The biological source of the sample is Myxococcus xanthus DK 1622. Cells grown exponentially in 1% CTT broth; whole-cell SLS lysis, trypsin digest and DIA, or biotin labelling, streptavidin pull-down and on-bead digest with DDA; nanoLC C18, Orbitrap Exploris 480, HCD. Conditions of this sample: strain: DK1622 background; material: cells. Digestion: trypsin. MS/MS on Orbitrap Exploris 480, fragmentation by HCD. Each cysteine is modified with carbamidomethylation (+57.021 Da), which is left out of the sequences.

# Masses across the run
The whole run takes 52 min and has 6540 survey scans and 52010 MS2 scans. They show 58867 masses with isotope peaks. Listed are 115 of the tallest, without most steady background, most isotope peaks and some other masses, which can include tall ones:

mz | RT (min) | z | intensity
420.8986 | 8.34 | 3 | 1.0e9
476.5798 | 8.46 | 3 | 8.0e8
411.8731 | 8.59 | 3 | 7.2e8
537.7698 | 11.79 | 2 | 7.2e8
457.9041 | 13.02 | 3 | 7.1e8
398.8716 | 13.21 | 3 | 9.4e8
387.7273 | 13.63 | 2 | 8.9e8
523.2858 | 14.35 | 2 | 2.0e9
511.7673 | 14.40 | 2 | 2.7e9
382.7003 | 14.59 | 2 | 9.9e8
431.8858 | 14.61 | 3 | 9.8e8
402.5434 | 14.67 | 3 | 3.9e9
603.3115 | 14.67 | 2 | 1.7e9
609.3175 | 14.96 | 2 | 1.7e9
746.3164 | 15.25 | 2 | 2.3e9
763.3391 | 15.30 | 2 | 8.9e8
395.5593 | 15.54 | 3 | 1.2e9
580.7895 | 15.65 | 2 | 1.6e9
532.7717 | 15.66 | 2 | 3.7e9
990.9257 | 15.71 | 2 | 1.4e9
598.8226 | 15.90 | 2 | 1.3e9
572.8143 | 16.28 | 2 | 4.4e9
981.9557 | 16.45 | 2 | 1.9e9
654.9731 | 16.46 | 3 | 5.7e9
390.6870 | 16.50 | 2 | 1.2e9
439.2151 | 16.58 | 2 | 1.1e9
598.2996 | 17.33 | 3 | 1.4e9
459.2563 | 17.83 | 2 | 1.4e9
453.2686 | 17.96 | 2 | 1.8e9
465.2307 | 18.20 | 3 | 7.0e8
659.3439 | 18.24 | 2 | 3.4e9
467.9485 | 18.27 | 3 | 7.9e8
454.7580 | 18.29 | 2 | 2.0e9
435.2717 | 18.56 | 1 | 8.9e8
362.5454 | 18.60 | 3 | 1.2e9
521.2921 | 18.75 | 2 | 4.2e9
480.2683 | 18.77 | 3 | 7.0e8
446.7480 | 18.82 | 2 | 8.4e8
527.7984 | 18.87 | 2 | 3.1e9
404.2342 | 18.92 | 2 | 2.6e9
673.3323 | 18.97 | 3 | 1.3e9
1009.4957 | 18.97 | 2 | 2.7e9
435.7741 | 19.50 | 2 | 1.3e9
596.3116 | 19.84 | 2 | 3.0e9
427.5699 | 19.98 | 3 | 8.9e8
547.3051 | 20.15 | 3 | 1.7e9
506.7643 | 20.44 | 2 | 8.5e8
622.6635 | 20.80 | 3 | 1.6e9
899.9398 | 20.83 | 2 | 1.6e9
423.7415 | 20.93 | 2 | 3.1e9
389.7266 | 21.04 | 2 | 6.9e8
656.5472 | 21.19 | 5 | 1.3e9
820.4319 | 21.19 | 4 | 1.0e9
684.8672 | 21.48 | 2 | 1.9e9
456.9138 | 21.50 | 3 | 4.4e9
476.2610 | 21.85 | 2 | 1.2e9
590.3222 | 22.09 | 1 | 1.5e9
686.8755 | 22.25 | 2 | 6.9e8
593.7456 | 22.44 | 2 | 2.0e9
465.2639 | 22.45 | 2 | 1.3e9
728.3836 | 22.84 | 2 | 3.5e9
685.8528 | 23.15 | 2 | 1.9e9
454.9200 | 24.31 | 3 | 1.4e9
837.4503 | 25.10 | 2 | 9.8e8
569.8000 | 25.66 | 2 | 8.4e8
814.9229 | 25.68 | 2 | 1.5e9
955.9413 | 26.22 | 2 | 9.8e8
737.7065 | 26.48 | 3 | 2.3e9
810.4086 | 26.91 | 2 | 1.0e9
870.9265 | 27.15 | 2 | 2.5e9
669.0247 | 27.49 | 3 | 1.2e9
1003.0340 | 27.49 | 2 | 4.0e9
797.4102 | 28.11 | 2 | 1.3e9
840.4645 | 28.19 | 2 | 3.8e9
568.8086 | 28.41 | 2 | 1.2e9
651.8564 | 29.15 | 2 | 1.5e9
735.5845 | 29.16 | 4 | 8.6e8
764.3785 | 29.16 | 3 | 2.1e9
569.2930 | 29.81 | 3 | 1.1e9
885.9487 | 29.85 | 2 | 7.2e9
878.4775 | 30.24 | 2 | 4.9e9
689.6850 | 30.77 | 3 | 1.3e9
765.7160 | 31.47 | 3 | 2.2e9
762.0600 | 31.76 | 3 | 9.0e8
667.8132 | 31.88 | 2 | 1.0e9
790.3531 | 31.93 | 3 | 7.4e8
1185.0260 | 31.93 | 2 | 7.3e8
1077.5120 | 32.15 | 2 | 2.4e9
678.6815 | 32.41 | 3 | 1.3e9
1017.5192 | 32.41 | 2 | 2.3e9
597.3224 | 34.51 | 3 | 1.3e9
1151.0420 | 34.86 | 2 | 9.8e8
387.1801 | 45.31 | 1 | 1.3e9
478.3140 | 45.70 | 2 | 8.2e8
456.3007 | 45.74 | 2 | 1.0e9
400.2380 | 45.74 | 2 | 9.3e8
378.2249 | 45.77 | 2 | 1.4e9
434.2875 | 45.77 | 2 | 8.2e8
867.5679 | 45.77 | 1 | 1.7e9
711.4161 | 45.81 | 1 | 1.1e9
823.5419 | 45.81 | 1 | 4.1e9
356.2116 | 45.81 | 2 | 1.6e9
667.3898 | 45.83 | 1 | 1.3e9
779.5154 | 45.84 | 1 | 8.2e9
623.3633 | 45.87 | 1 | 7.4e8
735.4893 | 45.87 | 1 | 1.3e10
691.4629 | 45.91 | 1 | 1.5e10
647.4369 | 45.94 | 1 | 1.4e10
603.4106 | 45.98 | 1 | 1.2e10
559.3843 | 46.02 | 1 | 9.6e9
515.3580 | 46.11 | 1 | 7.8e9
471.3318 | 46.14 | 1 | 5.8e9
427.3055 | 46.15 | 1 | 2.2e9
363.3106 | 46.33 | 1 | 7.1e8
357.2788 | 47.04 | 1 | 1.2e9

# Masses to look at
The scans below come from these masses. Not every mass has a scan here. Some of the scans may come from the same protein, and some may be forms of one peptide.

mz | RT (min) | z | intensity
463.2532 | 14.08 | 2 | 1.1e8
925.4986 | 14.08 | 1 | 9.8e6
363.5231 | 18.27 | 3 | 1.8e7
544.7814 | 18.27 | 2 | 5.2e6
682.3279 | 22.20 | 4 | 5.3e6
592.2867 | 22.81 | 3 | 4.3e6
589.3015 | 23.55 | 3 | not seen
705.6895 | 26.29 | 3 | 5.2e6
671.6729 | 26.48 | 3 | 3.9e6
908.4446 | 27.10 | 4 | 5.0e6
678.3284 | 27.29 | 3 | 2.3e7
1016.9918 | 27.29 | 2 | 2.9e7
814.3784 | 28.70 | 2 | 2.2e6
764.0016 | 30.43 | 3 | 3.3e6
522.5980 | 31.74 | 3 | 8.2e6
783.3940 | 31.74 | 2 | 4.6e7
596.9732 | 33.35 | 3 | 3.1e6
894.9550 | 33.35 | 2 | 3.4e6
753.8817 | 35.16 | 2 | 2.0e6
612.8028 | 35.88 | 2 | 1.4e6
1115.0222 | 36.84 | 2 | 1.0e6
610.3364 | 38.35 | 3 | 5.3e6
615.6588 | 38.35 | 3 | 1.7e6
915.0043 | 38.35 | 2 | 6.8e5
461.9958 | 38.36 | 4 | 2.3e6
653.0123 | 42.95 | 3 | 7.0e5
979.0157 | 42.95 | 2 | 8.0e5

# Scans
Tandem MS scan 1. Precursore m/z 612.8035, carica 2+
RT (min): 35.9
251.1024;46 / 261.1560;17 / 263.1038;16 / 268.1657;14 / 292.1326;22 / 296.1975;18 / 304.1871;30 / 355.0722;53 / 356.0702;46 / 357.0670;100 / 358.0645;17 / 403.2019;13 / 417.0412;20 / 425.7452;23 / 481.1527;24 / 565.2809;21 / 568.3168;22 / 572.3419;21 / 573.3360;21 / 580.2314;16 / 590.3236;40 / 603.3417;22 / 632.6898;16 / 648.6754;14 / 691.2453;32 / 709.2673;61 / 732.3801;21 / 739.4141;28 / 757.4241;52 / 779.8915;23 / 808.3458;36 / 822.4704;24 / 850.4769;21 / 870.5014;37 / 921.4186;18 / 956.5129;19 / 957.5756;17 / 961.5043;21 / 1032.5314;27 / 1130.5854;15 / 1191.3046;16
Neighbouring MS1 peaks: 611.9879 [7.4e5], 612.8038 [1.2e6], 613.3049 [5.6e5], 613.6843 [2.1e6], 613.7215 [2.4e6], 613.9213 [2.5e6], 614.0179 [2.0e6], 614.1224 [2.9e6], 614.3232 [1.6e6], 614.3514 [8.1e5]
Best candidate: SYDDVEVLTAL (prob. 0.99)
Labelled peaks: b2 251.1024, y3 304.1871, b4 481.1527, b5 580.2314, b6 709.2673, b8 921.4186

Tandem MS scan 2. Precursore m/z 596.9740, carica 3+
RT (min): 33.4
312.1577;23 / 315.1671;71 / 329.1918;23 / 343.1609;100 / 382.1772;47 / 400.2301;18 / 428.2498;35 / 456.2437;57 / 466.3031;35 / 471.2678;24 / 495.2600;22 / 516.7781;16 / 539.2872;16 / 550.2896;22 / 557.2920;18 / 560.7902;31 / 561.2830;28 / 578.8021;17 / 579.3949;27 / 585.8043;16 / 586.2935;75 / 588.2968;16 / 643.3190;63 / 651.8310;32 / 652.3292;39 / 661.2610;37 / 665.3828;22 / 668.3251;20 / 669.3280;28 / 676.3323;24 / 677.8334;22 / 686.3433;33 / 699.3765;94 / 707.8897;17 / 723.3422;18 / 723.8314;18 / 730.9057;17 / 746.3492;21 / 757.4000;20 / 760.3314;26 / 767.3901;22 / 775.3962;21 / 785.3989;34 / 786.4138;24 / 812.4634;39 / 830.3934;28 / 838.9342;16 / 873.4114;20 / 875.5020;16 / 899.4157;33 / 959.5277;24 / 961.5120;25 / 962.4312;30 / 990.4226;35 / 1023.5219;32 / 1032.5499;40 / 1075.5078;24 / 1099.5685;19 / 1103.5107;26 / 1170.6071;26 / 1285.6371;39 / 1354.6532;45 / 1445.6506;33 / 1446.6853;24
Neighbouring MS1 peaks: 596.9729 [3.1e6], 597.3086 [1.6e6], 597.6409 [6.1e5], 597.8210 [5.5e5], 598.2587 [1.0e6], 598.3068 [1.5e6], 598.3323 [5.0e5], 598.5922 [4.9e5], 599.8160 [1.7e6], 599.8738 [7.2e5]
Best candidate: AGDVITEVGKEADCIVL (prob. 0.99)
Labelled peaks: a4 315.1671, b4 343.1609, a5 428.2498, b5 456.2437, b6-H2O 539.2872, b11++ 550.2896, b6 557.2920, b12++ 585.8043, b13++ 643.3190, b7-H2O 668.3251, b7 686.3433, b14++ 723.3422, b8-H2O 767.3901, b8 785.3989, b11 1099.5685, b12 1170.6071, b13 1285.6371, b14 1445.6506

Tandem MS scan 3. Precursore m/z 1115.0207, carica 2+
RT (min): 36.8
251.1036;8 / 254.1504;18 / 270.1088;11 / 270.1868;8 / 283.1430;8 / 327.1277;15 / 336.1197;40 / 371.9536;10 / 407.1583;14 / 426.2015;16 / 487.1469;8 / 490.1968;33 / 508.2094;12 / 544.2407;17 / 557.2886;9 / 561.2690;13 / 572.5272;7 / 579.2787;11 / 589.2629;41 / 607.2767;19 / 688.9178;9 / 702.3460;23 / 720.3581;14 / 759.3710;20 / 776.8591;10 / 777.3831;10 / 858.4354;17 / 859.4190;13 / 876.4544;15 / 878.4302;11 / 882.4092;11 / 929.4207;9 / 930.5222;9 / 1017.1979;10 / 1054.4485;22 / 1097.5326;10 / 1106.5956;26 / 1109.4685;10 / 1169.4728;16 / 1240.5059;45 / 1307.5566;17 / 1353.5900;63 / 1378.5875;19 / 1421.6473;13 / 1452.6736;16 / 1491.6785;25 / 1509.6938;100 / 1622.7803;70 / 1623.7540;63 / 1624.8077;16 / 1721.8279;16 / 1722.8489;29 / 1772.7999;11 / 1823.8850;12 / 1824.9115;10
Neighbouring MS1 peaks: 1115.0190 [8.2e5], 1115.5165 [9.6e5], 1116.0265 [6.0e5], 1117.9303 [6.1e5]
Best candidate: YGDATVLGVLADGDHYSYEAL (prob. 0.99)
Labelled peaks: int(YS) 251.1036, b3 336.1197, b4 407.1583, b5-H2O 490.1968, b5 508.2094, a6 579.2787, b6-H2O 589.2629, b6 607.2767, b7-H2O 702.3460, b7 720.3581, b8-H2O 759.3710, b8 777.3831, b9-H2O 858.4354, b9 876.4544, y7 882.4092, y9 1054.4485, y10 1169.4728, y11 1240.5059, y12 1353.5900, y13 1452.6736, y14-H2O 1491.6785, y14 1509.6938, y15 1622.7803, y16 1721.8279

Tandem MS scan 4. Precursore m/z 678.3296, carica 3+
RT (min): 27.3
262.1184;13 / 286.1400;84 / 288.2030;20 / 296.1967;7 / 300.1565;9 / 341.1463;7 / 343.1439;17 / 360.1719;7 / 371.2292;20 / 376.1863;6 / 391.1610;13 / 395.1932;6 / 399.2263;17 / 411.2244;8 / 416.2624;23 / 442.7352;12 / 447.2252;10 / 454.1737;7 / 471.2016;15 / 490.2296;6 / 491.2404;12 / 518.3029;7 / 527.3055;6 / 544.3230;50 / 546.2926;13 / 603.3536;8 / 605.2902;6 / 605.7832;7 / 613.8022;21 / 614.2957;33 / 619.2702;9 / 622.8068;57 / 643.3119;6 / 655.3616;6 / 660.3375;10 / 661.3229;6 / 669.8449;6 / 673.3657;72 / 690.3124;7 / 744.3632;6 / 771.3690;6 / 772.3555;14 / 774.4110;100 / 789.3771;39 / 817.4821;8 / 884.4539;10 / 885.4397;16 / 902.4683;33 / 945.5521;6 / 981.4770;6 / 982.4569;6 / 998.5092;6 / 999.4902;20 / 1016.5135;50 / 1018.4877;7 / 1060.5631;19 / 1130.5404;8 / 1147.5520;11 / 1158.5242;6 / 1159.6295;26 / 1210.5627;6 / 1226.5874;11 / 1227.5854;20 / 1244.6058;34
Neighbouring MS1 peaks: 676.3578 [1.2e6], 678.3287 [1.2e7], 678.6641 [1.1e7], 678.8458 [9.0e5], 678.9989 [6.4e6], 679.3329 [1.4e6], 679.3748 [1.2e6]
Best candidate: VADLFNEPMNQTEQQLR (prob. 0.99)
Labelled peaks: int(FN) 262.1184, b3 286.1400, y2 288.2030, int(ADL) 300.1565, int(NEP) 341.1463, int(PMN) 343.1439, a4 371.2292, int(DLF) 376.1863, int(FNE) 391.1610, b4 399.2263, y3 416.2624, y7-H2O++ 442.7352, int(ADLF) 447.2252, int(PMNQ) 471.2016, int(DLFN) 490.2296, y4 544.3230, b5 546.2926, y10-H2O++ 613.8022, y10-NH3++ 614.2957, y10++ 622.8068, b6-NH3 643.3119, b6 660.3375, y5 673.3657, b7-H2O 771.3690, b7-NH3 772.3555, y6 774.4110, b7 789.3771, y7-H2O 884.4539, y7-NH3 885.4397, y7 902.4683, y8-H2O 998.5092, y8-NH3 999.4902, y8 1016.5135, y9 1147.5520, y10-H2O 1226.5874, y10-NH3 1227.5854, y10 1244.6058

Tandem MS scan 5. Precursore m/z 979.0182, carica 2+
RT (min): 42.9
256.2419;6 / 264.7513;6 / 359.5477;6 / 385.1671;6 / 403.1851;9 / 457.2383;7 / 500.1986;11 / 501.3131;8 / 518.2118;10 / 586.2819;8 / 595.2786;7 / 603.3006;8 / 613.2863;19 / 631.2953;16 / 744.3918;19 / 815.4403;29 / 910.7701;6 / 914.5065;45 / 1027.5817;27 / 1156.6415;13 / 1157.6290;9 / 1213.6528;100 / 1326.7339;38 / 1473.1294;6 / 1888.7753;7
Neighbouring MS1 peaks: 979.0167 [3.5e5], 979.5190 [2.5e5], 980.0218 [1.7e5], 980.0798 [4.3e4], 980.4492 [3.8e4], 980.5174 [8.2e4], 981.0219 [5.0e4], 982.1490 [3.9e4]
Best candidate: SSIDDLLGEIVAQDAALAR (prob. 0.99)
Labelled peaks: b4-H2O 385.1671, b4 403.1851, b5-H2O 500.1986, y5 501.3131, b5 518.2118, a6 603.3006, b6-H2O 613.2863, b6 631.2953, b7 744.3918, y8 815.4403, y9 914.5065, y10 1027.5817, y11 1156.6415, b12 1213.6528, y13 1326.7339

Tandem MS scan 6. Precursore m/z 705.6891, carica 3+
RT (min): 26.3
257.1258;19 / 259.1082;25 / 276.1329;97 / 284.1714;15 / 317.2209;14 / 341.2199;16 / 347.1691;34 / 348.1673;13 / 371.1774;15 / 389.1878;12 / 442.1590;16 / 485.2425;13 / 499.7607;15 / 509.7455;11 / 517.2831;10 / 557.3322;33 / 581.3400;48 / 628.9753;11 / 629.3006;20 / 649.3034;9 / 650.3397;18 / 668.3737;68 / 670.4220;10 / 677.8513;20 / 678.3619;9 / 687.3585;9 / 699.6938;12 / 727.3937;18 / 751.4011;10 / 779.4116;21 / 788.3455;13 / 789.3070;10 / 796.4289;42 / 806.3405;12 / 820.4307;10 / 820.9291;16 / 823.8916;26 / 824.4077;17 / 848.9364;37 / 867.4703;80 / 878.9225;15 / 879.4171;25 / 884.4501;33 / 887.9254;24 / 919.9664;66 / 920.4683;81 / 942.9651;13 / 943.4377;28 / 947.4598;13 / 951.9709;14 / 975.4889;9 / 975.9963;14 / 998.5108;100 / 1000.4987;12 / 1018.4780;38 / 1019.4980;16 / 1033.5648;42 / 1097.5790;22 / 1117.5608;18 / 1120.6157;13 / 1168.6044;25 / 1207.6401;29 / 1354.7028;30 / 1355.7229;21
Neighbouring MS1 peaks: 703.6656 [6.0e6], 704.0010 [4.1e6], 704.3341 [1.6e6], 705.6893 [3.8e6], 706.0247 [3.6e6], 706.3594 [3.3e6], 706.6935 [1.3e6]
Best candidate: VLQQSDFEAVMAQSPSLHK (prob. 0.99)
Labelled peaks: int(QQ) 257.1258, y2 284.1714, b3 341.2199, y9++ 499.7607, y5 581.3400, y6 668.3737, prec-H2O+++ 699.6938, y7-NH3 779.4116, y7 796.4289, y15++ 823.8916, y8 867.4703, y16-H2O++ 878.9225, y16-NH3++ 879.4171, y16++ 887.9254, y17-H2O++ 942.9651, y17-NH3++ 943.4377, b8 947.4598, y17++ 951.9709, y9 998.5108, b9 1018.4780, y10 1097.5790, b10 1117.5608, y11 1168.6044

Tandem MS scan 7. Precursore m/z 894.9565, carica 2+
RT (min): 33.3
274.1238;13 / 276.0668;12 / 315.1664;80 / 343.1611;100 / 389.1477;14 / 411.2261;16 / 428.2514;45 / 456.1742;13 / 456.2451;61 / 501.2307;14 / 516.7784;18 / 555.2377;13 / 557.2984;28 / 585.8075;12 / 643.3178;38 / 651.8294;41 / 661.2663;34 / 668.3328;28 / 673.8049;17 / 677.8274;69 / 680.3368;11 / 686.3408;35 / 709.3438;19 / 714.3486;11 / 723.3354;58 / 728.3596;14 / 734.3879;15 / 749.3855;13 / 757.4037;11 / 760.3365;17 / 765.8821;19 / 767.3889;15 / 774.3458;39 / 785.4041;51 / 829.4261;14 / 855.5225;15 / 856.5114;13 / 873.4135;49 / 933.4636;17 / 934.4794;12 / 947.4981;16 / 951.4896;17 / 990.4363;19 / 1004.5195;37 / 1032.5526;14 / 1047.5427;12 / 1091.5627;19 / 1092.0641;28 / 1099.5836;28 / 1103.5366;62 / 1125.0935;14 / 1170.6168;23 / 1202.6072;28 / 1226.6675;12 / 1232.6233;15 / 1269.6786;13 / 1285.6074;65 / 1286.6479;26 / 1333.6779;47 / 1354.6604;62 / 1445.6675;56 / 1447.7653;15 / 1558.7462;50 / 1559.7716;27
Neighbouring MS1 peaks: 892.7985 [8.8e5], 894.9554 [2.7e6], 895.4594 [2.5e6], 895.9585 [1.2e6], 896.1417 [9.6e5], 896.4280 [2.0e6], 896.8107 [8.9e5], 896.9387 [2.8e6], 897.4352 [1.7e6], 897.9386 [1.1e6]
The same neutral mass as scan 2, at another charge and at about the same time. Recurring here: scan 2's b7, b8, b11, b12, b12++, b13++, b14 and b14++.
Best candidate: AGDVITEVGKEADCIVL (prob. 0.99)
Labelled peaks: int(CI) 274.1238, int(DC) 276.0668, a4 315.1664, b4 343.1611, a5 428.2514, b5 456.2451, b6 557.2984, b12++ 585.8075, b13++ 643.3178, b7-H2O 668.3328, b7 686.3408, b14++ 723.3354, b8-H2O 767.3889, b8 785.4041, b16++ 829.4261, y8 947.4981, y9 1004.5195, b11 1099.5836, b12 1170.6168, y11 1232.6233, b13 1285.6074, y12 1333.6779, b14 1445.6675, b15 1558.7462

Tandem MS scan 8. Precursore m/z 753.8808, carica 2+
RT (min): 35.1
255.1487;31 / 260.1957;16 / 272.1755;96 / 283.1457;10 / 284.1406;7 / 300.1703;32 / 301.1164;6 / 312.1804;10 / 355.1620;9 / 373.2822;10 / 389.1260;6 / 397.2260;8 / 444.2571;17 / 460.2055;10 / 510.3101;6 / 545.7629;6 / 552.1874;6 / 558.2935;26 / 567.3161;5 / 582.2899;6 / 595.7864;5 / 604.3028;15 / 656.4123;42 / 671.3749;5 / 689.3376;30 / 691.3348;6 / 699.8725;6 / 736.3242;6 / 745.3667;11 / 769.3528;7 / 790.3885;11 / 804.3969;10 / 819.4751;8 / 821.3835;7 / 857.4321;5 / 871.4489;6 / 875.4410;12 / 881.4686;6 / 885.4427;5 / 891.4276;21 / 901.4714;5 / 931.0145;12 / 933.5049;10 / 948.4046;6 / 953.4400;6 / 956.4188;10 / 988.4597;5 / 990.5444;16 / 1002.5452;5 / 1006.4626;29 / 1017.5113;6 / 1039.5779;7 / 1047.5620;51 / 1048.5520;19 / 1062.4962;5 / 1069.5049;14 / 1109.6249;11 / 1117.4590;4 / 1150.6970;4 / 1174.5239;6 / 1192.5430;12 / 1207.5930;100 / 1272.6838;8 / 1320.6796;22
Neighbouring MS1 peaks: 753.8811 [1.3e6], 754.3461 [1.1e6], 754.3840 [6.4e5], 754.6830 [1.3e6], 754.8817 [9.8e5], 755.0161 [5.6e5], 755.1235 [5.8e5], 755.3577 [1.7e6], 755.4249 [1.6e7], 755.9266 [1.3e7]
Best candidate: WLCGGNYPWLLK (prob. 0.99)
Labelled peaks: y2 260.1957, a2 272.1755, int(PW) 284.1406, b2 300.1703, y3 373.2822, int(CGGN) 389.1260, int(PWL) 397.2260, b3 460.2055, int(PWLL) 510.3101, y10-NH3++ 595.7864, y10++ 604.3028, y5 656.4123, prec-NH3++ 745.3667, y6 819.4751, b8 948.4046, y8 990.5444, y9 1047.5620, b9-NH3 1117.4590, y10 1207.5930, y11 1320.6796
Looks chimeric with: GLGEMNPEQLWDTTMNPATR, 3+, precursor 754.35. Ions: y4 444.2571, y6 689.3376, y7 790.3885, b9 956.4188, y9 1006.4626, b10 1069.5049, y10 1192.5430

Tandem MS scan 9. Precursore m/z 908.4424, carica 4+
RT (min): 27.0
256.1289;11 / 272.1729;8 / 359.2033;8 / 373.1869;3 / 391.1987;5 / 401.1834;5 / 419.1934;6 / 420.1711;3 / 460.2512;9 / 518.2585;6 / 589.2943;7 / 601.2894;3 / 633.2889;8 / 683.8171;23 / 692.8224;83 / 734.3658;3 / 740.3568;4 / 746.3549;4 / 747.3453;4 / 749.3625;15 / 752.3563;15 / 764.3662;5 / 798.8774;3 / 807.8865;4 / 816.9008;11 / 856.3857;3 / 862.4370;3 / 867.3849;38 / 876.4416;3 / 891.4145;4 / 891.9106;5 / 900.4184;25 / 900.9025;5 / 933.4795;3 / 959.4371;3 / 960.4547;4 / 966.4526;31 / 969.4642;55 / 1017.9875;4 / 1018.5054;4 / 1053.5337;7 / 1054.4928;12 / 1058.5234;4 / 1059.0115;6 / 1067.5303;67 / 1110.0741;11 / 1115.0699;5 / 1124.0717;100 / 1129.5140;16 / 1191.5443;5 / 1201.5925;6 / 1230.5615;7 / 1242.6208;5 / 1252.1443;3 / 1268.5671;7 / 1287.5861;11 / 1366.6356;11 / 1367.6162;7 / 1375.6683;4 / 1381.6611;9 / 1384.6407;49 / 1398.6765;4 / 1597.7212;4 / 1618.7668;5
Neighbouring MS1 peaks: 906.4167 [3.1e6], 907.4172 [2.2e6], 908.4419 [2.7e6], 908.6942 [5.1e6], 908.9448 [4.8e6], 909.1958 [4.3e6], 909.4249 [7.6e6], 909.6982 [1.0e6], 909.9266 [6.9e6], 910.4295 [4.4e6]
Best candidate: KQDTTGQAEIELAAGHTGEPVLPGTYVDYETSPR (prob. 0.99)
Labelled peaks: int(PGT) 256.1289, y2 272.1729, y3 359.2033, int(PGTY) 419.1934, y4 460.2512, int(PGTYV) 518.2585, y5 589.2943, b11++ 601.2894, int(PGTYVD) 633.2889, y12-H2O++ 683.8171, y12++ 692.8224, y13-H2O++ 740.3568, y13++ 749.3625, y6 752.3563, b16-H2O++ 816.9008, y7 867.3849, b17++ 876.4416, b9 959.4371, y8 966.4526, b19++ 969.4642, b20++ 1017.9875, b21-H2O++ 1058.5234, b21-NH3++ 1059.0115, b21++ 1067.5303, b22-H2O++ 1115.0699, b22++ 1124.0717, y9 1129.5140, y10 1230.5615, b25-H2O++ 1242.6208, y11 1287.5861, y12-H2O 1366.6356, y12-NH3 1367.6162, y12 1384.6407

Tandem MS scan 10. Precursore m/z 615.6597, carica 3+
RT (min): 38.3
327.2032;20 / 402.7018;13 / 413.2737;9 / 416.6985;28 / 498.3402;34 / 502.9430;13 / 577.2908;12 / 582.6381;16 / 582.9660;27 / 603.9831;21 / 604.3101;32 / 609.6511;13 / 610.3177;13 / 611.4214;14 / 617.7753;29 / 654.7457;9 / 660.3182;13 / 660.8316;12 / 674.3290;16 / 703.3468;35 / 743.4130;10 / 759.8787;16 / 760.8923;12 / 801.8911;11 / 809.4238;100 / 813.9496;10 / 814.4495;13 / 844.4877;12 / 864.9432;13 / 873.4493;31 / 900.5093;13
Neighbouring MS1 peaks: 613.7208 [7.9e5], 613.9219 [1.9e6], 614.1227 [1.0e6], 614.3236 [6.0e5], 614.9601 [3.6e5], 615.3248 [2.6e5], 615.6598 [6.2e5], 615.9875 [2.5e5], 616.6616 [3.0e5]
Best candidate: VQVIPQELCELPLLR plus a calcium ion in place of two protons (+37.947 Da), site not determined (prob. 0.90)
Labelled peaks: b3 327.2032, y4 498.3402, y14+++ 582.6381, prec-H2O+++ 609.6511, y5 611.4214, y11++ 703.3468, y12++ 759.8787, y13++ 809.4238, y14-NH3++ 864.9432, y14++ 873.4493, y7 900.5093

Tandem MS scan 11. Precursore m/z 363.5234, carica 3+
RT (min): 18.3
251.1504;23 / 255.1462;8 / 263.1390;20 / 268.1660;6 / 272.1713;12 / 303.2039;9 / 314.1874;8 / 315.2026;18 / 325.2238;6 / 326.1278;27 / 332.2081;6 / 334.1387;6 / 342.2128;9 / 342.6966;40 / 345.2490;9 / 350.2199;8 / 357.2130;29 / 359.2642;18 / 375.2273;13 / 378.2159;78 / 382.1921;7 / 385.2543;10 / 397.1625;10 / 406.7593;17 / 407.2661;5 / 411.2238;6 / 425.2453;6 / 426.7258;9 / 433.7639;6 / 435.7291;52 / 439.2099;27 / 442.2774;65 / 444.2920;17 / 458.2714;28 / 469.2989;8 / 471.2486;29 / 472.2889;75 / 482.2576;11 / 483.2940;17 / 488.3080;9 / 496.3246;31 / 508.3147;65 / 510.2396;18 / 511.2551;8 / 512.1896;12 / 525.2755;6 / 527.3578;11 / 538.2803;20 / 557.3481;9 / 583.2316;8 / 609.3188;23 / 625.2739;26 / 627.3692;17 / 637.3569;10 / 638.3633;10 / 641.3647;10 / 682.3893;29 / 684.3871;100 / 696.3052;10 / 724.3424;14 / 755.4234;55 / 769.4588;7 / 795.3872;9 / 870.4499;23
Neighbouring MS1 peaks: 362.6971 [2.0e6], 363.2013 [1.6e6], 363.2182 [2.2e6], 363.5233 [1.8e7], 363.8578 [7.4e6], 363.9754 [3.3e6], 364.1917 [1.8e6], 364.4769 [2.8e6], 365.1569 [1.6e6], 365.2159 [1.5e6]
Best candidate: FADAGMHLVK (prob. 0.99)
Labelled peaks: y5++ 314.1874, int(GMH) 326.1278, b3 334.1387, y6++ 342.6966, int(HLV) 350.2199, y3 359.2642, y7++ 378.2159, int(MHL) 382.1921, int(AGMH) 397.1625, y8-H2O++ 426.7258, y8++ 435.7291, int(GMHL) 439.2099, y9++ 471.2486, y4 496.3246, y5 627.3692, y6 684.3871, y7 755.4234, y8 870.4499

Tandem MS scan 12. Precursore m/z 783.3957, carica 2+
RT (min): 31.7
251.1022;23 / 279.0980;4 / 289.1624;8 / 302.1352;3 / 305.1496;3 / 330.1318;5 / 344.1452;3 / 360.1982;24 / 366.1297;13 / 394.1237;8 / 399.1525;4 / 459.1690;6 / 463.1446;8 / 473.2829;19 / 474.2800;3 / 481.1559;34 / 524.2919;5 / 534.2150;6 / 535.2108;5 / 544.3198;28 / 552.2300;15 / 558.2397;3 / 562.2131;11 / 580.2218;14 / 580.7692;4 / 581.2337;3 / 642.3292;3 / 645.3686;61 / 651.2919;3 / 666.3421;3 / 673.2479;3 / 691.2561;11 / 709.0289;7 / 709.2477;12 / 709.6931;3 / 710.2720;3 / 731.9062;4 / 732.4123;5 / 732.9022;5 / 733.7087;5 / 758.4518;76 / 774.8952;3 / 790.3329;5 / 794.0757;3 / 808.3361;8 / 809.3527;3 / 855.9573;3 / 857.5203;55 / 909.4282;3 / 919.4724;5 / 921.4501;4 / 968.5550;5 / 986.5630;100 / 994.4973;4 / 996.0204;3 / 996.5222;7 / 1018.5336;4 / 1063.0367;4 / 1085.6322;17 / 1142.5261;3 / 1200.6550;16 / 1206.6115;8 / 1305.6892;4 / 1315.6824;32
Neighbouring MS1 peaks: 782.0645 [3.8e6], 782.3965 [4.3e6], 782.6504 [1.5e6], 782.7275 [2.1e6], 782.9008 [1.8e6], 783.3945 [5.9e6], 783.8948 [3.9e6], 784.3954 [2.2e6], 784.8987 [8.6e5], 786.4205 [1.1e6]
Relative to scan 1, this peptide measures about 341.18 Da heavier. The peaks in common include scan 1's b2, b4 and b5. Shifted by that mass: scan 1's y3 to 645.3686 (y6 here).
Best candidate: SYDDVEVLTALANR (prob. 0.99)
Labelled peaks: b2 251.1022, int(YD) 279.0980, y2 289.1624, int(DDV) 330.1318, int(DVE) 344.1452, y3 360.1982, b3 366.1297, int(YDD) 394.1237, int(DDVE) 459.1690, b4-H2O 463.1446, y4 473.2829, b4 481.1559, y5 544.3198, a5 552.2300, b5-H2O 562.2131, b5 580.2218, y6 645.3686, b6-H2O 691.2561, y7 758.4518, b7-H2O 790.3329, b7 808.3361, y8 857.5203, y9-H2O 968.5550, y9 986.5630, y10 1085.6322, y11 1200.6550, y12 1315.6824

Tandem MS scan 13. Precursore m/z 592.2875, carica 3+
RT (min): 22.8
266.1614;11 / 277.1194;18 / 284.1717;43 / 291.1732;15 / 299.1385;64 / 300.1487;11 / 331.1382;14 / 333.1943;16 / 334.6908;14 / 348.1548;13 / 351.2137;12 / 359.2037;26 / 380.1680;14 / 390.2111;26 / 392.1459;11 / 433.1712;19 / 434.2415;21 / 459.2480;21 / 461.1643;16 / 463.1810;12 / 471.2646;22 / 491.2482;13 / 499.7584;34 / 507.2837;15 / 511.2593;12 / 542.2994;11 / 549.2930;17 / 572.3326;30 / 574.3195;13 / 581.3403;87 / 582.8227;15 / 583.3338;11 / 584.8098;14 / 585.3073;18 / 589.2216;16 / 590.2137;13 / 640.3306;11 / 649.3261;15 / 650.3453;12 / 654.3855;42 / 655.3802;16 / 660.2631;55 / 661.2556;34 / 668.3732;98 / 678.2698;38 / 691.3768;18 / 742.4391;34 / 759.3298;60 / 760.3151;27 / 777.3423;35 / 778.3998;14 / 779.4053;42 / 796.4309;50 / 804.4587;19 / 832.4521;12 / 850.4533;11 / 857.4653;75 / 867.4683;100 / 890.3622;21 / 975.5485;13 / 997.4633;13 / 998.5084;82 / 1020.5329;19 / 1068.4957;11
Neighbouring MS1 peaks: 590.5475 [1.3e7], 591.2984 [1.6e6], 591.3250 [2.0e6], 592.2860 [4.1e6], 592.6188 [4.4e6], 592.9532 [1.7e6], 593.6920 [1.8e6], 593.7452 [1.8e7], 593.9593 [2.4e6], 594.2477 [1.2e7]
Against scan 6, the neutral mass is about 340.20 Da lighter. Shared peaks include that scan's y2, y5, y6, y7, y8, y9 and y9++. Shifted by that mass: scan 6's b9 to 678.2698 (b6 here), b10 to 777.3423 (b7 here).
Best candidate: QSDFEAVMAQSPSLHK (prob. 0.99)
Labelled peaks: y2-H2O 266.1614, int(FE) 277.1194, y2 284.1717, y5++ 291.1732, y6++ 334.6908, int(FEA) 348.1548, int(DFE) 392.1459, y8++ 434.2415, b4-NH3 461.1643, int(DFEA) 463.1810, y9-NH3++ 491.2482, y9++ 499.7584, y10++ 549.2930, y5 581.3403, y11++ 584.8098, y11++ isotope 585.3073, b5-H2O 589.2216, b5-NH3 590.2137, y12-H2O++ 640.3306, y12++ 649.3261, b6-H2O 660.2631, y6 668.3732, b6 678.2698, b7-H2O 759.3298, b7-NH3 760.3151, b7 777.3423, y7-NH3 779.4053, y7 796.4309, y8 867.4683, b8-H2O 890.3622, y9 998.5084

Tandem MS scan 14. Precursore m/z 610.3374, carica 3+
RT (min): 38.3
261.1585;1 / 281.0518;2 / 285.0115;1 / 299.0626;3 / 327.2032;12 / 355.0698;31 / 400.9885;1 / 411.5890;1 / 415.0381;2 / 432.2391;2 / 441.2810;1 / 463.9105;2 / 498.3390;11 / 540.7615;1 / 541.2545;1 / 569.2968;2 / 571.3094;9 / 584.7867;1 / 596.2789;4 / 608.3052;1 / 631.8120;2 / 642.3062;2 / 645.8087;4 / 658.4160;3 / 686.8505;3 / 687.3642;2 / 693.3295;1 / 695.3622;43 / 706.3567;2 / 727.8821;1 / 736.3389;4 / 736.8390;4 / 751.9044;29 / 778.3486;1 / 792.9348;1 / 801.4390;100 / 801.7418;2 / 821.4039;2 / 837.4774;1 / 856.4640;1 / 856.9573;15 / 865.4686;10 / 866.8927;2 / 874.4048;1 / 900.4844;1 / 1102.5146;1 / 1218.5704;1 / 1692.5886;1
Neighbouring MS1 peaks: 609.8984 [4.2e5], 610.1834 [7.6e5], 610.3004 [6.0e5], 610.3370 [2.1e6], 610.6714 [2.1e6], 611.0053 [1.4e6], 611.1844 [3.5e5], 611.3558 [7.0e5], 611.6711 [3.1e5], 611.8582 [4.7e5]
Compared with scan 10, this peptide measures about 15.97 Da lighter. Recurring here: that scan's b3 and y4. Shifted by that mass, divided by the ion's charge: scan 10's y11++ to 695.3622, y12++ to 751.9044, y13++ to 801.4390, y14++ to 865.4686.
Best candidate: VQVIPQELCELPLLR with a sodium ion in place of a proton (+21.982 Da) (unlocalised) (prob. 0.90)
Labelled peaks: b3 327.2032, y4 498.3390, y11-NH3++ 686.8505, y11++ 695.3622, y12++ 751.9044, y13++ 801.4390, y14-H2O++ 856.4640, y14-NH3++ 856.9573, y14++ 865.4686, b10 1218.5704

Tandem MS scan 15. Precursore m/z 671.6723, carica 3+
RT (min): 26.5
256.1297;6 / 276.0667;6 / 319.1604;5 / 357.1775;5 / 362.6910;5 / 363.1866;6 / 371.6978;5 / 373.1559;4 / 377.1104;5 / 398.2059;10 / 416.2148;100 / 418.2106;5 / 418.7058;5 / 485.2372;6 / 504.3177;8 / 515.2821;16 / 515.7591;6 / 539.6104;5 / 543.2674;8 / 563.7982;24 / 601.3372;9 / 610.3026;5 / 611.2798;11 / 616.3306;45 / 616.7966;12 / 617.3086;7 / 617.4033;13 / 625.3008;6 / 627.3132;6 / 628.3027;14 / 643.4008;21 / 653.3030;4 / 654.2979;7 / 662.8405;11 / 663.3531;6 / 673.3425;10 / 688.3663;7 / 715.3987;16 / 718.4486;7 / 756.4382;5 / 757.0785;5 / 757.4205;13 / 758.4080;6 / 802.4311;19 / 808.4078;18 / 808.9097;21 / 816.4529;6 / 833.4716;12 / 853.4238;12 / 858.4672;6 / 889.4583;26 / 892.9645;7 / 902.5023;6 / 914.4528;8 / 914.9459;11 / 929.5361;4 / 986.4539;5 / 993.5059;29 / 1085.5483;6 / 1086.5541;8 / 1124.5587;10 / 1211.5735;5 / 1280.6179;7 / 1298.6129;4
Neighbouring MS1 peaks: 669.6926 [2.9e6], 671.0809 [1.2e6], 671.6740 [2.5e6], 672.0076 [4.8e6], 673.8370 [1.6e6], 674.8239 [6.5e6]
Best candidate: KVYLLTDCMSSVTVPDGK (prob. 0.99)
Labelled peaks: int(DC) 276.0667, y3 319.1604, int(TDC) 377.1104, y4-H2O 398.2059, y4 416.2148, b4 504.3177, y5 515.2821, y6 616.3306, b5 617.4033, y7 715.3987, b6 718.4486, y8 802.4311, b7-NH3 816.4529, b7 833.4716, y9 889.4583, b8 993.5059, b10 1211.5735, b11 1298.6129

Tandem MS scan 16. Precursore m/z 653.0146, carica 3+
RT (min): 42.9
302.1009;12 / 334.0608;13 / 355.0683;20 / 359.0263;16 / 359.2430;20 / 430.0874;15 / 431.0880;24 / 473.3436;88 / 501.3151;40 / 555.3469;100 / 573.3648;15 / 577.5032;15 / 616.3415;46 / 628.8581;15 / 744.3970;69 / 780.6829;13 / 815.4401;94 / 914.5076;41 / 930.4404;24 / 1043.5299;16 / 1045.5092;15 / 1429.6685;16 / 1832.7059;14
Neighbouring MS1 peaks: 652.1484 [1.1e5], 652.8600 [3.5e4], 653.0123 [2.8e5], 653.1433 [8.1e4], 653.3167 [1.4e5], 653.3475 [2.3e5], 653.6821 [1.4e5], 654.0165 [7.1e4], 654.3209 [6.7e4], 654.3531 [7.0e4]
Same neutral mass as scan 5, at another charge and at about the same time. Recurring here: that scan's y5, y8 and y9.
Best candidate: SSIDDLLGEIVAQDAALAR (prob. 0.90)
Labelled peaks: y3 359.2430, y5 501.3151, y6 616.3415, y7 744.3970, y8 815.4401, y9 914.5076, b9 930.4404, b10 1043.5299

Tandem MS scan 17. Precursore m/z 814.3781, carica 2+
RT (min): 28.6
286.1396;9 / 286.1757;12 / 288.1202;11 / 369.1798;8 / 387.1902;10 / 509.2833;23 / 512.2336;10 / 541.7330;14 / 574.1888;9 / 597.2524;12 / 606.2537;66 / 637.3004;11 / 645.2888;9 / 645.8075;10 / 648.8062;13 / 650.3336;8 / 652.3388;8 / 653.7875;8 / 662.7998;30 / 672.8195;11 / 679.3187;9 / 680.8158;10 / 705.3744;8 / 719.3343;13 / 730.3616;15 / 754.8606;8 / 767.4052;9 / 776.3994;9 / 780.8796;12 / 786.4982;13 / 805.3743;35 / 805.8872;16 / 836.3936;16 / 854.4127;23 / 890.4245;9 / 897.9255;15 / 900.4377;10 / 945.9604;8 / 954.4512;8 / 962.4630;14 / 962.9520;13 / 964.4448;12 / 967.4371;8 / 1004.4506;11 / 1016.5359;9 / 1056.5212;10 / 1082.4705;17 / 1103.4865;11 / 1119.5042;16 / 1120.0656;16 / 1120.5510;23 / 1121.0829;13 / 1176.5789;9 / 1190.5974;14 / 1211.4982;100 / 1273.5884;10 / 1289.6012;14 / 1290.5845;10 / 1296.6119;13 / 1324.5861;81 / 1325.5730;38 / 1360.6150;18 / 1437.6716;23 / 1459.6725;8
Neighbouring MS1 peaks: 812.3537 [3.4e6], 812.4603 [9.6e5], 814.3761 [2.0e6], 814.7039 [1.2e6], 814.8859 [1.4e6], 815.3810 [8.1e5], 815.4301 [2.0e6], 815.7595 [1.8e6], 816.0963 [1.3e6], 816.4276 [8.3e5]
Best candidate: RGPPTPDDMDELLAT (prob. 0.90)
Labelled peaks: y3-H2O 286.1757, b5 509.2833, b10++ 541.7330, b11-H2O++ 597.2524, b11++ 606.2537, b12-H2O++ 653.7875, b12++ 662.7998, b13++ 719.3343, b14++ 754.8606, prec-H2O++ 805.3743, prec-NH3++ 805.8872, b8 836.3936, b9 967.4371, b10 1082.4705, y10 1119.5042, b11 1211.4982, b12 1324.5861, b13 1437.6716

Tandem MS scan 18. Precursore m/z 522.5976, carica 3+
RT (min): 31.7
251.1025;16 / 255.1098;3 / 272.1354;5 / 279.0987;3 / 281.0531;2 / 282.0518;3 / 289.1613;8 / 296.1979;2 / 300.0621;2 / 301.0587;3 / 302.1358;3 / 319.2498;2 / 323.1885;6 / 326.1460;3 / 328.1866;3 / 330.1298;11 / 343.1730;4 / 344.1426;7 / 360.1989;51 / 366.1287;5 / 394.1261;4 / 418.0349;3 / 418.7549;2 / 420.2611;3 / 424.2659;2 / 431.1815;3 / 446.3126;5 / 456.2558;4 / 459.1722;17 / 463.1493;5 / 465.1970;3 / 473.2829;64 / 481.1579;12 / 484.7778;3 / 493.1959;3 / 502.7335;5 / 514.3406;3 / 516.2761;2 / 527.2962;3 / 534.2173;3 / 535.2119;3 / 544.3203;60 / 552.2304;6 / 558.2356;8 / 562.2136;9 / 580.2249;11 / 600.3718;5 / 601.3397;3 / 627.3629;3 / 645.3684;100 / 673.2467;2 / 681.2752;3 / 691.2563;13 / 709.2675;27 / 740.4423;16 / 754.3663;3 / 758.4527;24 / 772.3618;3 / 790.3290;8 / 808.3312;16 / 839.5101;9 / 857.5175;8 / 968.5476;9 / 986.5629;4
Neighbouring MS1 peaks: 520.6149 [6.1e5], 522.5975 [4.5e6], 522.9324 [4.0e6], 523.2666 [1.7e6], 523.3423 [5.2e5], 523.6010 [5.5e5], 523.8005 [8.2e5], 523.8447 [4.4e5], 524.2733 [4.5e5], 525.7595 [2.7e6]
Same neutral mass as scan 12, at another charge and at about the same time. Shared peaks include scan 12's y2, y3, y4, y5, y6, y7, y8 and y9.
Best candidate: SYDDVEVLTALANR (prob. 0.99)
Labelled peaks: b2 251.1025, y2-NH3 272.1354, int(YD) 279.0987, y2 289.1613, y6++ 323.1885, int(VEV) 328.1866, int(DDV) 330.1298, y3-NH3 343.1730, int(DVE) 344.1426, y3 360.1989, b3 366.1287, int(YDD) 394.1261, y8-H2O++ 420.2611, y4-NH3 456.2558, int(DDVE) 459.1722, b4-H2O 463.1493, y4 473.2829, b4 481.1579, y9-H2O++ 484.7778, int(YDDV) 493.1959, y5-NH3 527.2962, y5 544.3203, a5 552.2304, b5-H2O 562.2136, b5 580.2249, y6-H2O 627.3629, y6 645.3684, a6 681.2752, b6-H2O 691.2563, b6 709.2675, y7-H2O 740.4423, y7 758.4527, b7-H2O 790.3290, b7 808.3312, y8-H2O 839.5101, y8 857.5175, y9-H2O 968.5476, y9 986.5629

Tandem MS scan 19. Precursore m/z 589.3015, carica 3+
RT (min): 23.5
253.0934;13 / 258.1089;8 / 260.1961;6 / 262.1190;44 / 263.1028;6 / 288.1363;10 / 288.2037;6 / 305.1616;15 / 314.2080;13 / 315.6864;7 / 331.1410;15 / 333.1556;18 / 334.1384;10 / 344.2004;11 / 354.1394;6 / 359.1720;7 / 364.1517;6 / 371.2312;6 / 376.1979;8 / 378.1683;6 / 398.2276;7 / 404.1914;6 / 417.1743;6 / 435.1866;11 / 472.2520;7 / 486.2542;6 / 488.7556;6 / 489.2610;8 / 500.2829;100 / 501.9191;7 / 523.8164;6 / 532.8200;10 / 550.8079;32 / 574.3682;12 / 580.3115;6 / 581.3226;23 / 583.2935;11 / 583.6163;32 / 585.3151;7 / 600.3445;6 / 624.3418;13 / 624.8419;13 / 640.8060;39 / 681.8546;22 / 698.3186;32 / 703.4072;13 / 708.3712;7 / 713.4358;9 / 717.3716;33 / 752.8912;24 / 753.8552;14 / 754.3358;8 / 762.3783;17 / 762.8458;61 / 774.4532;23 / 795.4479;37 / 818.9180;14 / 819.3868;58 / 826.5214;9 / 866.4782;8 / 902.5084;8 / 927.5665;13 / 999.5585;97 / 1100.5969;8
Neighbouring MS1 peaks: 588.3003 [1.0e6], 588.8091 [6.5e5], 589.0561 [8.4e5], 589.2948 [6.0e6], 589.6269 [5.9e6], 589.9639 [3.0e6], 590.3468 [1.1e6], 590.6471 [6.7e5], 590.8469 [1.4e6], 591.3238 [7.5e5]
Best candidate: GGFAADFTPQAEASLKR (prob. 0.99)
Labelled peaks: int(AAD) 258.1089, b3 262.1190, int(DF) 263.1028, a4 305.1616, b4 333.1556, int(ADF) 334.1384, int(DFT) 364.1517, a5 376.1979, b5 404.1914, int(ADFT) 435.1866, y9++ 500.2829, y10++ 550.8079, y5 574.3682, prec-H2O+++ 583.2935, y11++ 624.3418, y11++ isotope 624.8419, y12++ 681.8546, y6 703.4072, y13-H2O++ 708.3712, y13++ 717.3716, y14++ 752.8912, y7 774.4532, y8 902.5084, y9 999.5585, y10 1100.5969

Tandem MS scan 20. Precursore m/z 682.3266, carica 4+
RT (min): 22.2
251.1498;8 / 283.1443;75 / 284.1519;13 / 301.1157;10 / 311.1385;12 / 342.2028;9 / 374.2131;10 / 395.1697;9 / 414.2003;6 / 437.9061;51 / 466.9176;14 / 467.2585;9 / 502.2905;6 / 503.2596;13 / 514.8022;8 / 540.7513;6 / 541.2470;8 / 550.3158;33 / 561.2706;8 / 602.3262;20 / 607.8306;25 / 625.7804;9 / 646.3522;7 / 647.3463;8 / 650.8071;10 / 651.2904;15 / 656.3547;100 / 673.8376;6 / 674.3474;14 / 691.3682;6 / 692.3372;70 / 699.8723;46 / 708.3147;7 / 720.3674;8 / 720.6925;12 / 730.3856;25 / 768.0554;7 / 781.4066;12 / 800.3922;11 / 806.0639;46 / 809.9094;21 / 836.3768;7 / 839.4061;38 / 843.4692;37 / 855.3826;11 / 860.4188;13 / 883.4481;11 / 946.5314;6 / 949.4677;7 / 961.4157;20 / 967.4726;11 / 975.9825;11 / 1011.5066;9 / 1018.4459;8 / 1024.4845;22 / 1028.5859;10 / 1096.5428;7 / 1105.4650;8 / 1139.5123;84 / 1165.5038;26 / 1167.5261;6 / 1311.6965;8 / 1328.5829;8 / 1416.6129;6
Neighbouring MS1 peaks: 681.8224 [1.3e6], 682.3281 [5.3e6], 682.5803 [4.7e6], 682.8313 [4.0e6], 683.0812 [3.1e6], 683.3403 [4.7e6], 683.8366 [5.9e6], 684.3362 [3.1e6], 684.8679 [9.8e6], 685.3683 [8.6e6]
Best candidate: FYDAAHAGQFGYSPDAGKLQVEAQR (prob. 0.99)
Labelled peaks: a2 283.1443, b2 311.1385, y3 374.2131, int(DAAH) 395.1697, y12+++ 437.9061, y13+++ 466.9176, y4 503.2596, y9++ 514.8022, y10++ 550.3158, y5 602.3262, y11++ 607.8306, y12-H2O++ 647.3463, y12++ 656.3547, y13-NH3++ 691.3682, y13++ 699.8723, b13++ 708.3147, y20+++ 720.3674, y6 730.3856, y14++ 781.4066, y23+++ 806.0639, y15++ 809.9094, y7 843.4692, y24+++ 860.4188, y16++ 883.4481, b9 961.4157, y18-NH3++ 967.4726, y18++ 975.9825, y19++ 1011.5066, y9 1028.5859, b11 1165.5038, y12 1311.6965, b12 1328.5829

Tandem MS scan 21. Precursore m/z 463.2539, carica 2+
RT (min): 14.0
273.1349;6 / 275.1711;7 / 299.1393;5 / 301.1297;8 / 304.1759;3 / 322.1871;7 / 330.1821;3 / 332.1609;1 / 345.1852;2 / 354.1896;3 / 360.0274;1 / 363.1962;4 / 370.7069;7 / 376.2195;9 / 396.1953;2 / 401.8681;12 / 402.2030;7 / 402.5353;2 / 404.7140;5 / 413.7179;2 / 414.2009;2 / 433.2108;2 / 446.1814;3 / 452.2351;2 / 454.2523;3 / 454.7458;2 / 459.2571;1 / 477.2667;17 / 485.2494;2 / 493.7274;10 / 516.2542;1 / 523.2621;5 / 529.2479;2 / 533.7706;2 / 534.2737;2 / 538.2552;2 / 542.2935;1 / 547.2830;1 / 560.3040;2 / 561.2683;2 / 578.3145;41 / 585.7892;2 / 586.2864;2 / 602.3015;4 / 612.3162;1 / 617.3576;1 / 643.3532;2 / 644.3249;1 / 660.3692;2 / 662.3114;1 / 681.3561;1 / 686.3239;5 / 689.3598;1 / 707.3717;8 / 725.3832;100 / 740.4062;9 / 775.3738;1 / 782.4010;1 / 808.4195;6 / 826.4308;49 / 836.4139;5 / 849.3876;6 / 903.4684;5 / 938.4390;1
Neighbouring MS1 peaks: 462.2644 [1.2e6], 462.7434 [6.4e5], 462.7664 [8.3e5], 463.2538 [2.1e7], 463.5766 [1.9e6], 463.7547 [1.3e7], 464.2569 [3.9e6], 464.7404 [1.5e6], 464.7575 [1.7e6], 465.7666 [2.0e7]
Best candidate: VTFTTTGAK (prob. 0.99)
Labelled peaks: y3 275.1711, b3-H2O 330.1821, y7-H2O++ 354.1896, y7++ 363.1962, y4 376.2195, y8-H2O++ 404.7140, y8++ 413.7179, prec-H2O++ 454.2523, y5-H2O 459.2571, y5 477.2667, y6-H2O 560.3040, y6 578.3145, y7-H2O 707.3717, y7 725.3832, y8-H2O 808.4195, y8 826.4308

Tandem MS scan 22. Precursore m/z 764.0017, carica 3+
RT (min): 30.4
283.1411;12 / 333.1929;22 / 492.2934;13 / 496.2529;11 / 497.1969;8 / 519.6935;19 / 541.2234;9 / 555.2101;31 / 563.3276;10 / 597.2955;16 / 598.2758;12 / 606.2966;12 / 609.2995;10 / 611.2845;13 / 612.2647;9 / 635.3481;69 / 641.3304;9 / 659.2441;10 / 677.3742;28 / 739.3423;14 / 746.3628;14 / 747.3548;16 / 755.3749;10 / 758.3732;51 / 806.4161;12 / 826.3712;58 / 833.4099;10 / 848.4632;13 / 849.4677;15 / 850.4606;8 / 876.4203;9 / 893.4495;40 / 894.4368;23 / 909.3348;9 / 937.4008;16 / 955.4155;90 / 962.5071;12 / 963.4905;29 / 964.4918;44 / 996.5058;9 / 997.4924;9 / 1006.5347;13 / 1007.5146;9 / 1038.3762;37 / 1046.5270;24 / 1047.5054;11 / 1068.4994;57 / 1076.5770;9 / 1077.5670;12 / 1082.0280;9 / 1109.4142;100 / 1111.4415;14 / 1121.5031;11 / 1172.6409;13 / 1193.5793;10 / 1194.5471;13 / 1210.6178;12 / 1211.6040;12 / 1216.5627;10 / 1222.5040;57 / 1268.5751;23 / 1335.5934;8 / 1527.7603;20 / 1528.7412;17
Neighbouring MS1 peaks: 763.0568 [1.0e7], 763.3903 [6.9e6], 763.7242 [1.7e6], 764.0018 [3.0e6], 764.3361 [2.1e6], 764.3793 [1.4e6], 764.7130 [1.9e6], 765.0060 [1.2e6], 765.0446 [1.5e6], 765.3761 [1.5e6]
Best candidate: ADGDHYSYEALLESQDYWK (prob. 0.99)
Labelled peaks: y2 333.1929, y3 496.2529, b9++ 519.6935, b10++ 555.2101, y4 611.2845, b6 659.2441, y5 739.3423, y6 826.3712, b8 909.3348, y7-H2O 937.4008, y7 955.4155, b9 1038.3762, y8 1068.4994, b10 1109.4142, b11 1222.5040, b12 1335.5934

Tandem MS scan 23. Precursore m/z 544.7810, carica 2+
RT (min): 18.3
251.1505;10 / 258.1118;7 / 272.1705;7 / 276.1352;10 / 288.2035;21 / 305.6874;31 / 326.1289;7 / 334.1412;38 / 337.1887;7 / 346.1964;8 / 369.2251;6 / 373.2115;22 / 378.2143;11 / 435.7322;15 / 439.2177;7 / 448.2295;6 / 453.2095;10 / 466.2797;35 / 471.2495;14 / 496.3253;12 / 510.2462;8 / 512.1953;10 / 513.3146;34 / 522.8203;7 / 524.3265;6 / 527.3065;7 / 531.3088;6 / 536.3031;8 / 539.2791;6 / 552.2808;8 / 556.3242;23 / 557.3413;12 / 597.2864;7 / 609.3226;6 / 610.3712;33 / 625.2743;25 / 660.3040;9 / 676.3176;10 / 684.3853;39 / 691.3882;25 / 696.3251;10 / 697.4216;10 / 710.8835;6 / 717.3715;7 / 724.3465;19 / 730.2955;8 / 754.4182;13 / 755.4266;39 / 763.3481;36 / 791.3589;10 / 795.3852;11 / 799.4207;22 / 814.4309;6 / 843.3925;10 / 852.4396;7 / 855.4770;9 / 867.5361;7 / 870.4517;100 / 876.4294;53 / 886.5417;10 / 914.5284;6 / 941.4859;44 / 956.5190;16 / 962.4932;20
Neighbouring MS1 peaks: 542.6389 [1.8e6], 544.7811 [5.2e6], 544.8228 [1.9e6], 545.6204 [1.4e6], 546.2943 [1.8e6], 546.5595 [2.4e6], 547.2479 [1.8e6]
The same neutral mass as scan 11, at another charge and at about the same time. Shared peaks include that scan's b3, y4, y6, y7, y7++, y8, y8++ and y9++.
Best candidate: FADAGMHLVK (prob. 0.99)
Labelled peaks: int(GMH) 326.1289, b3 334.1412, y7++ 378.2143, y8++ 435.7322, y9++ 471.2495, y4 496.3253, y6 684.3853, b7 730.2955, y7 755.4266, b8 843.3925, y8-H2O 852.4396, y8 870.4517, y9 941.4859

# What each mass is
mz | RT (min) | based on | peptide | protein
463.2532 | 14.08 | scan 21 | VTFTTTGAK | Cyclic nucleotide-binding domain protein (Q1CYZ6)
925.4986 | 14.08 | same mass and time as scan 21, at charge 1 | VTFTTTGAK | Cyclic nucleotide-binding domain protein (Q1CYZ6)
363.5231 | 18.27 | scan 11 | FADAGMHLVK | Nicotinamidase (Q1CWC1)
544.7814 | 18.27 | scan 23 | FADAGMHLVK | Nicotinamidase (Q1CWC1)
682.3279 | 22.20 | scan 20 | FYDAAHAGQFGYSPDAGKLQVEAQR | Nicotinamidase (Q1CWC1)
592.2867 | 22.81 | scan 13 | QSDFEAVMAQSPSLHK | Cyclic nucleotide-binding domain protein (Q1CYZ6)
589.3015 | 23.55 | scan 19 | GGFAADFTPQAEASLKR | Nicotinamidase (Q1CWC1)
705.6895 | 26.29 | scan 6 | VLQQSDFEAVMAQSPSLHK | Cyclic nucleotide-binding domain protein (Q1CYZ6)
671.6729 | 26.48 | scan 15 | KVYLLTDCMSSVTVPDGK | Nicotinamidase (Q1CWC1)
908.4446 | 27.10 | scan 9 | KQDTTGQAEIELAAGHTGEPVLPGTYVDYETSPR | Cyclic nucleotide-binding domain protein (Q1CYZ6)
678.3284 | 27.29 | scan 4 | VADLFNEPMNQTEQQLR | Cyclic nucleotide-binding domain protein (Q1CYZ6)
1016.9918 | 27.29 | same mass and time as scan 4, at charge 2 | VADLFNEPMNQTEQQLR | Cyclic nucleotide-binding domain protein (Q1CYZ6)
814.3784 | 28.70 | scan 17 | RGPPTPDDMDELLAT | Cyclic nucleotide-binding domain protein (Q1CYZ6)
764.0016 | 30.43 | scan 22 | ADGDHYSYEALLESQDYWK | Cyclic nucleotide-binding domain protein (Q1CYZ6)
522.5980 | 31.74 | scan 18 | SYDDVEVLTALANR | Cyclic nucleotide-binding domain protein (Q1CYZ6)
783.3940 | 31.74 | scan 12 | SYDDVEVLTALANR | Cyclic nucleotide-binding domain protein (Q1CYZ6)
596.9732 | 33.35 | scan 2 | AGDVITEVGKEADCIVL | Cyclic nucleotide-binding domain protein (Q1CYZ6)
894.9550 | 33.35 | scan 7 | AGDVITEVGKEADCIVL | Cyclic nucleotide-binding domain protein (Q1CYZ6)
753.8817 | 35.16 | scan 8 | WLCGGNYPWLLK | Nicotinamidase (Q1CWC1)
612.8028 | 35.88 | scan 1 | SYDDVEVLTAL | Cyclic nucleotide-binding domain protein (Q1CYZ6)
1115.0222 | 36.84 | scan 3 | YGDATVLGVLADGDHYSYEAL | Cyclic nucleotide-binding domain protein (Q1CYZ6)
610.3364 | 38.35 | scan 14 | VQVIPQELCELPLLR plus a sodium ion in place of a proton (+21.982 Da), site not determined | Cyclic nucleotide-binding domain protein (Q1CYZ6)
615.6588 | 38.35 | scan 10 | VQVIPQELCELPLLR with a calcium ion in place of two protons (+37.947 Da); the site is not settled | Cyclic nucleotide-binding domain protein (Q1CYZ6)
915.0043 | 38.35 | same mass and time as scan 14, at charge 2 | VQVIPQELCELPLLR, carrying a sodium ion in place of a proton (+21.982 Da) at an undetermined site | Cyclic nucleotide-binding domain protein (Q1CYZ6)
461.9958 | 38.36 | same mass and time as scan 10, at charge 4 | VQVIPQELCELPLLR, carrying a calcium ion in place of two protons (+37.947 Da) at an undetermined site | Cyclic nucleotide-binding domain protein (Q1CYZ6)
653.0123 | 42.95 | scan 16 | SSIDDLLGEIVAQDAALAR | Nicotinamidase (Q1CWC1)
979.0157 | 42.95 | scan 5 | SSIDDLLGEIVAQDAALAR | Nicotinamidase (Q1CWC1)

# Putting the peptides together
- Scans 1, 2, 3, 4, 6, 7, 9, 10, 12, 13, 14, 17, 18, 21 and 22: 12 peptides of Cyclic nucleotide-binding domain protein (MXAN_6248, Q1CYZ6). These scans cover residues 73-110, 118-134, 148-176, 189-207, 219-252, 269-285 and 321-335 of its 469 residues.
- Scans 5, 8, 11, 15, 16, 19, 20 and 23: 6 peptides of Nicotinamidase (MXAN_7189, Q1CWC1). These scans cover residues 13-37, 154-165 and 277-340 of its 354 residues.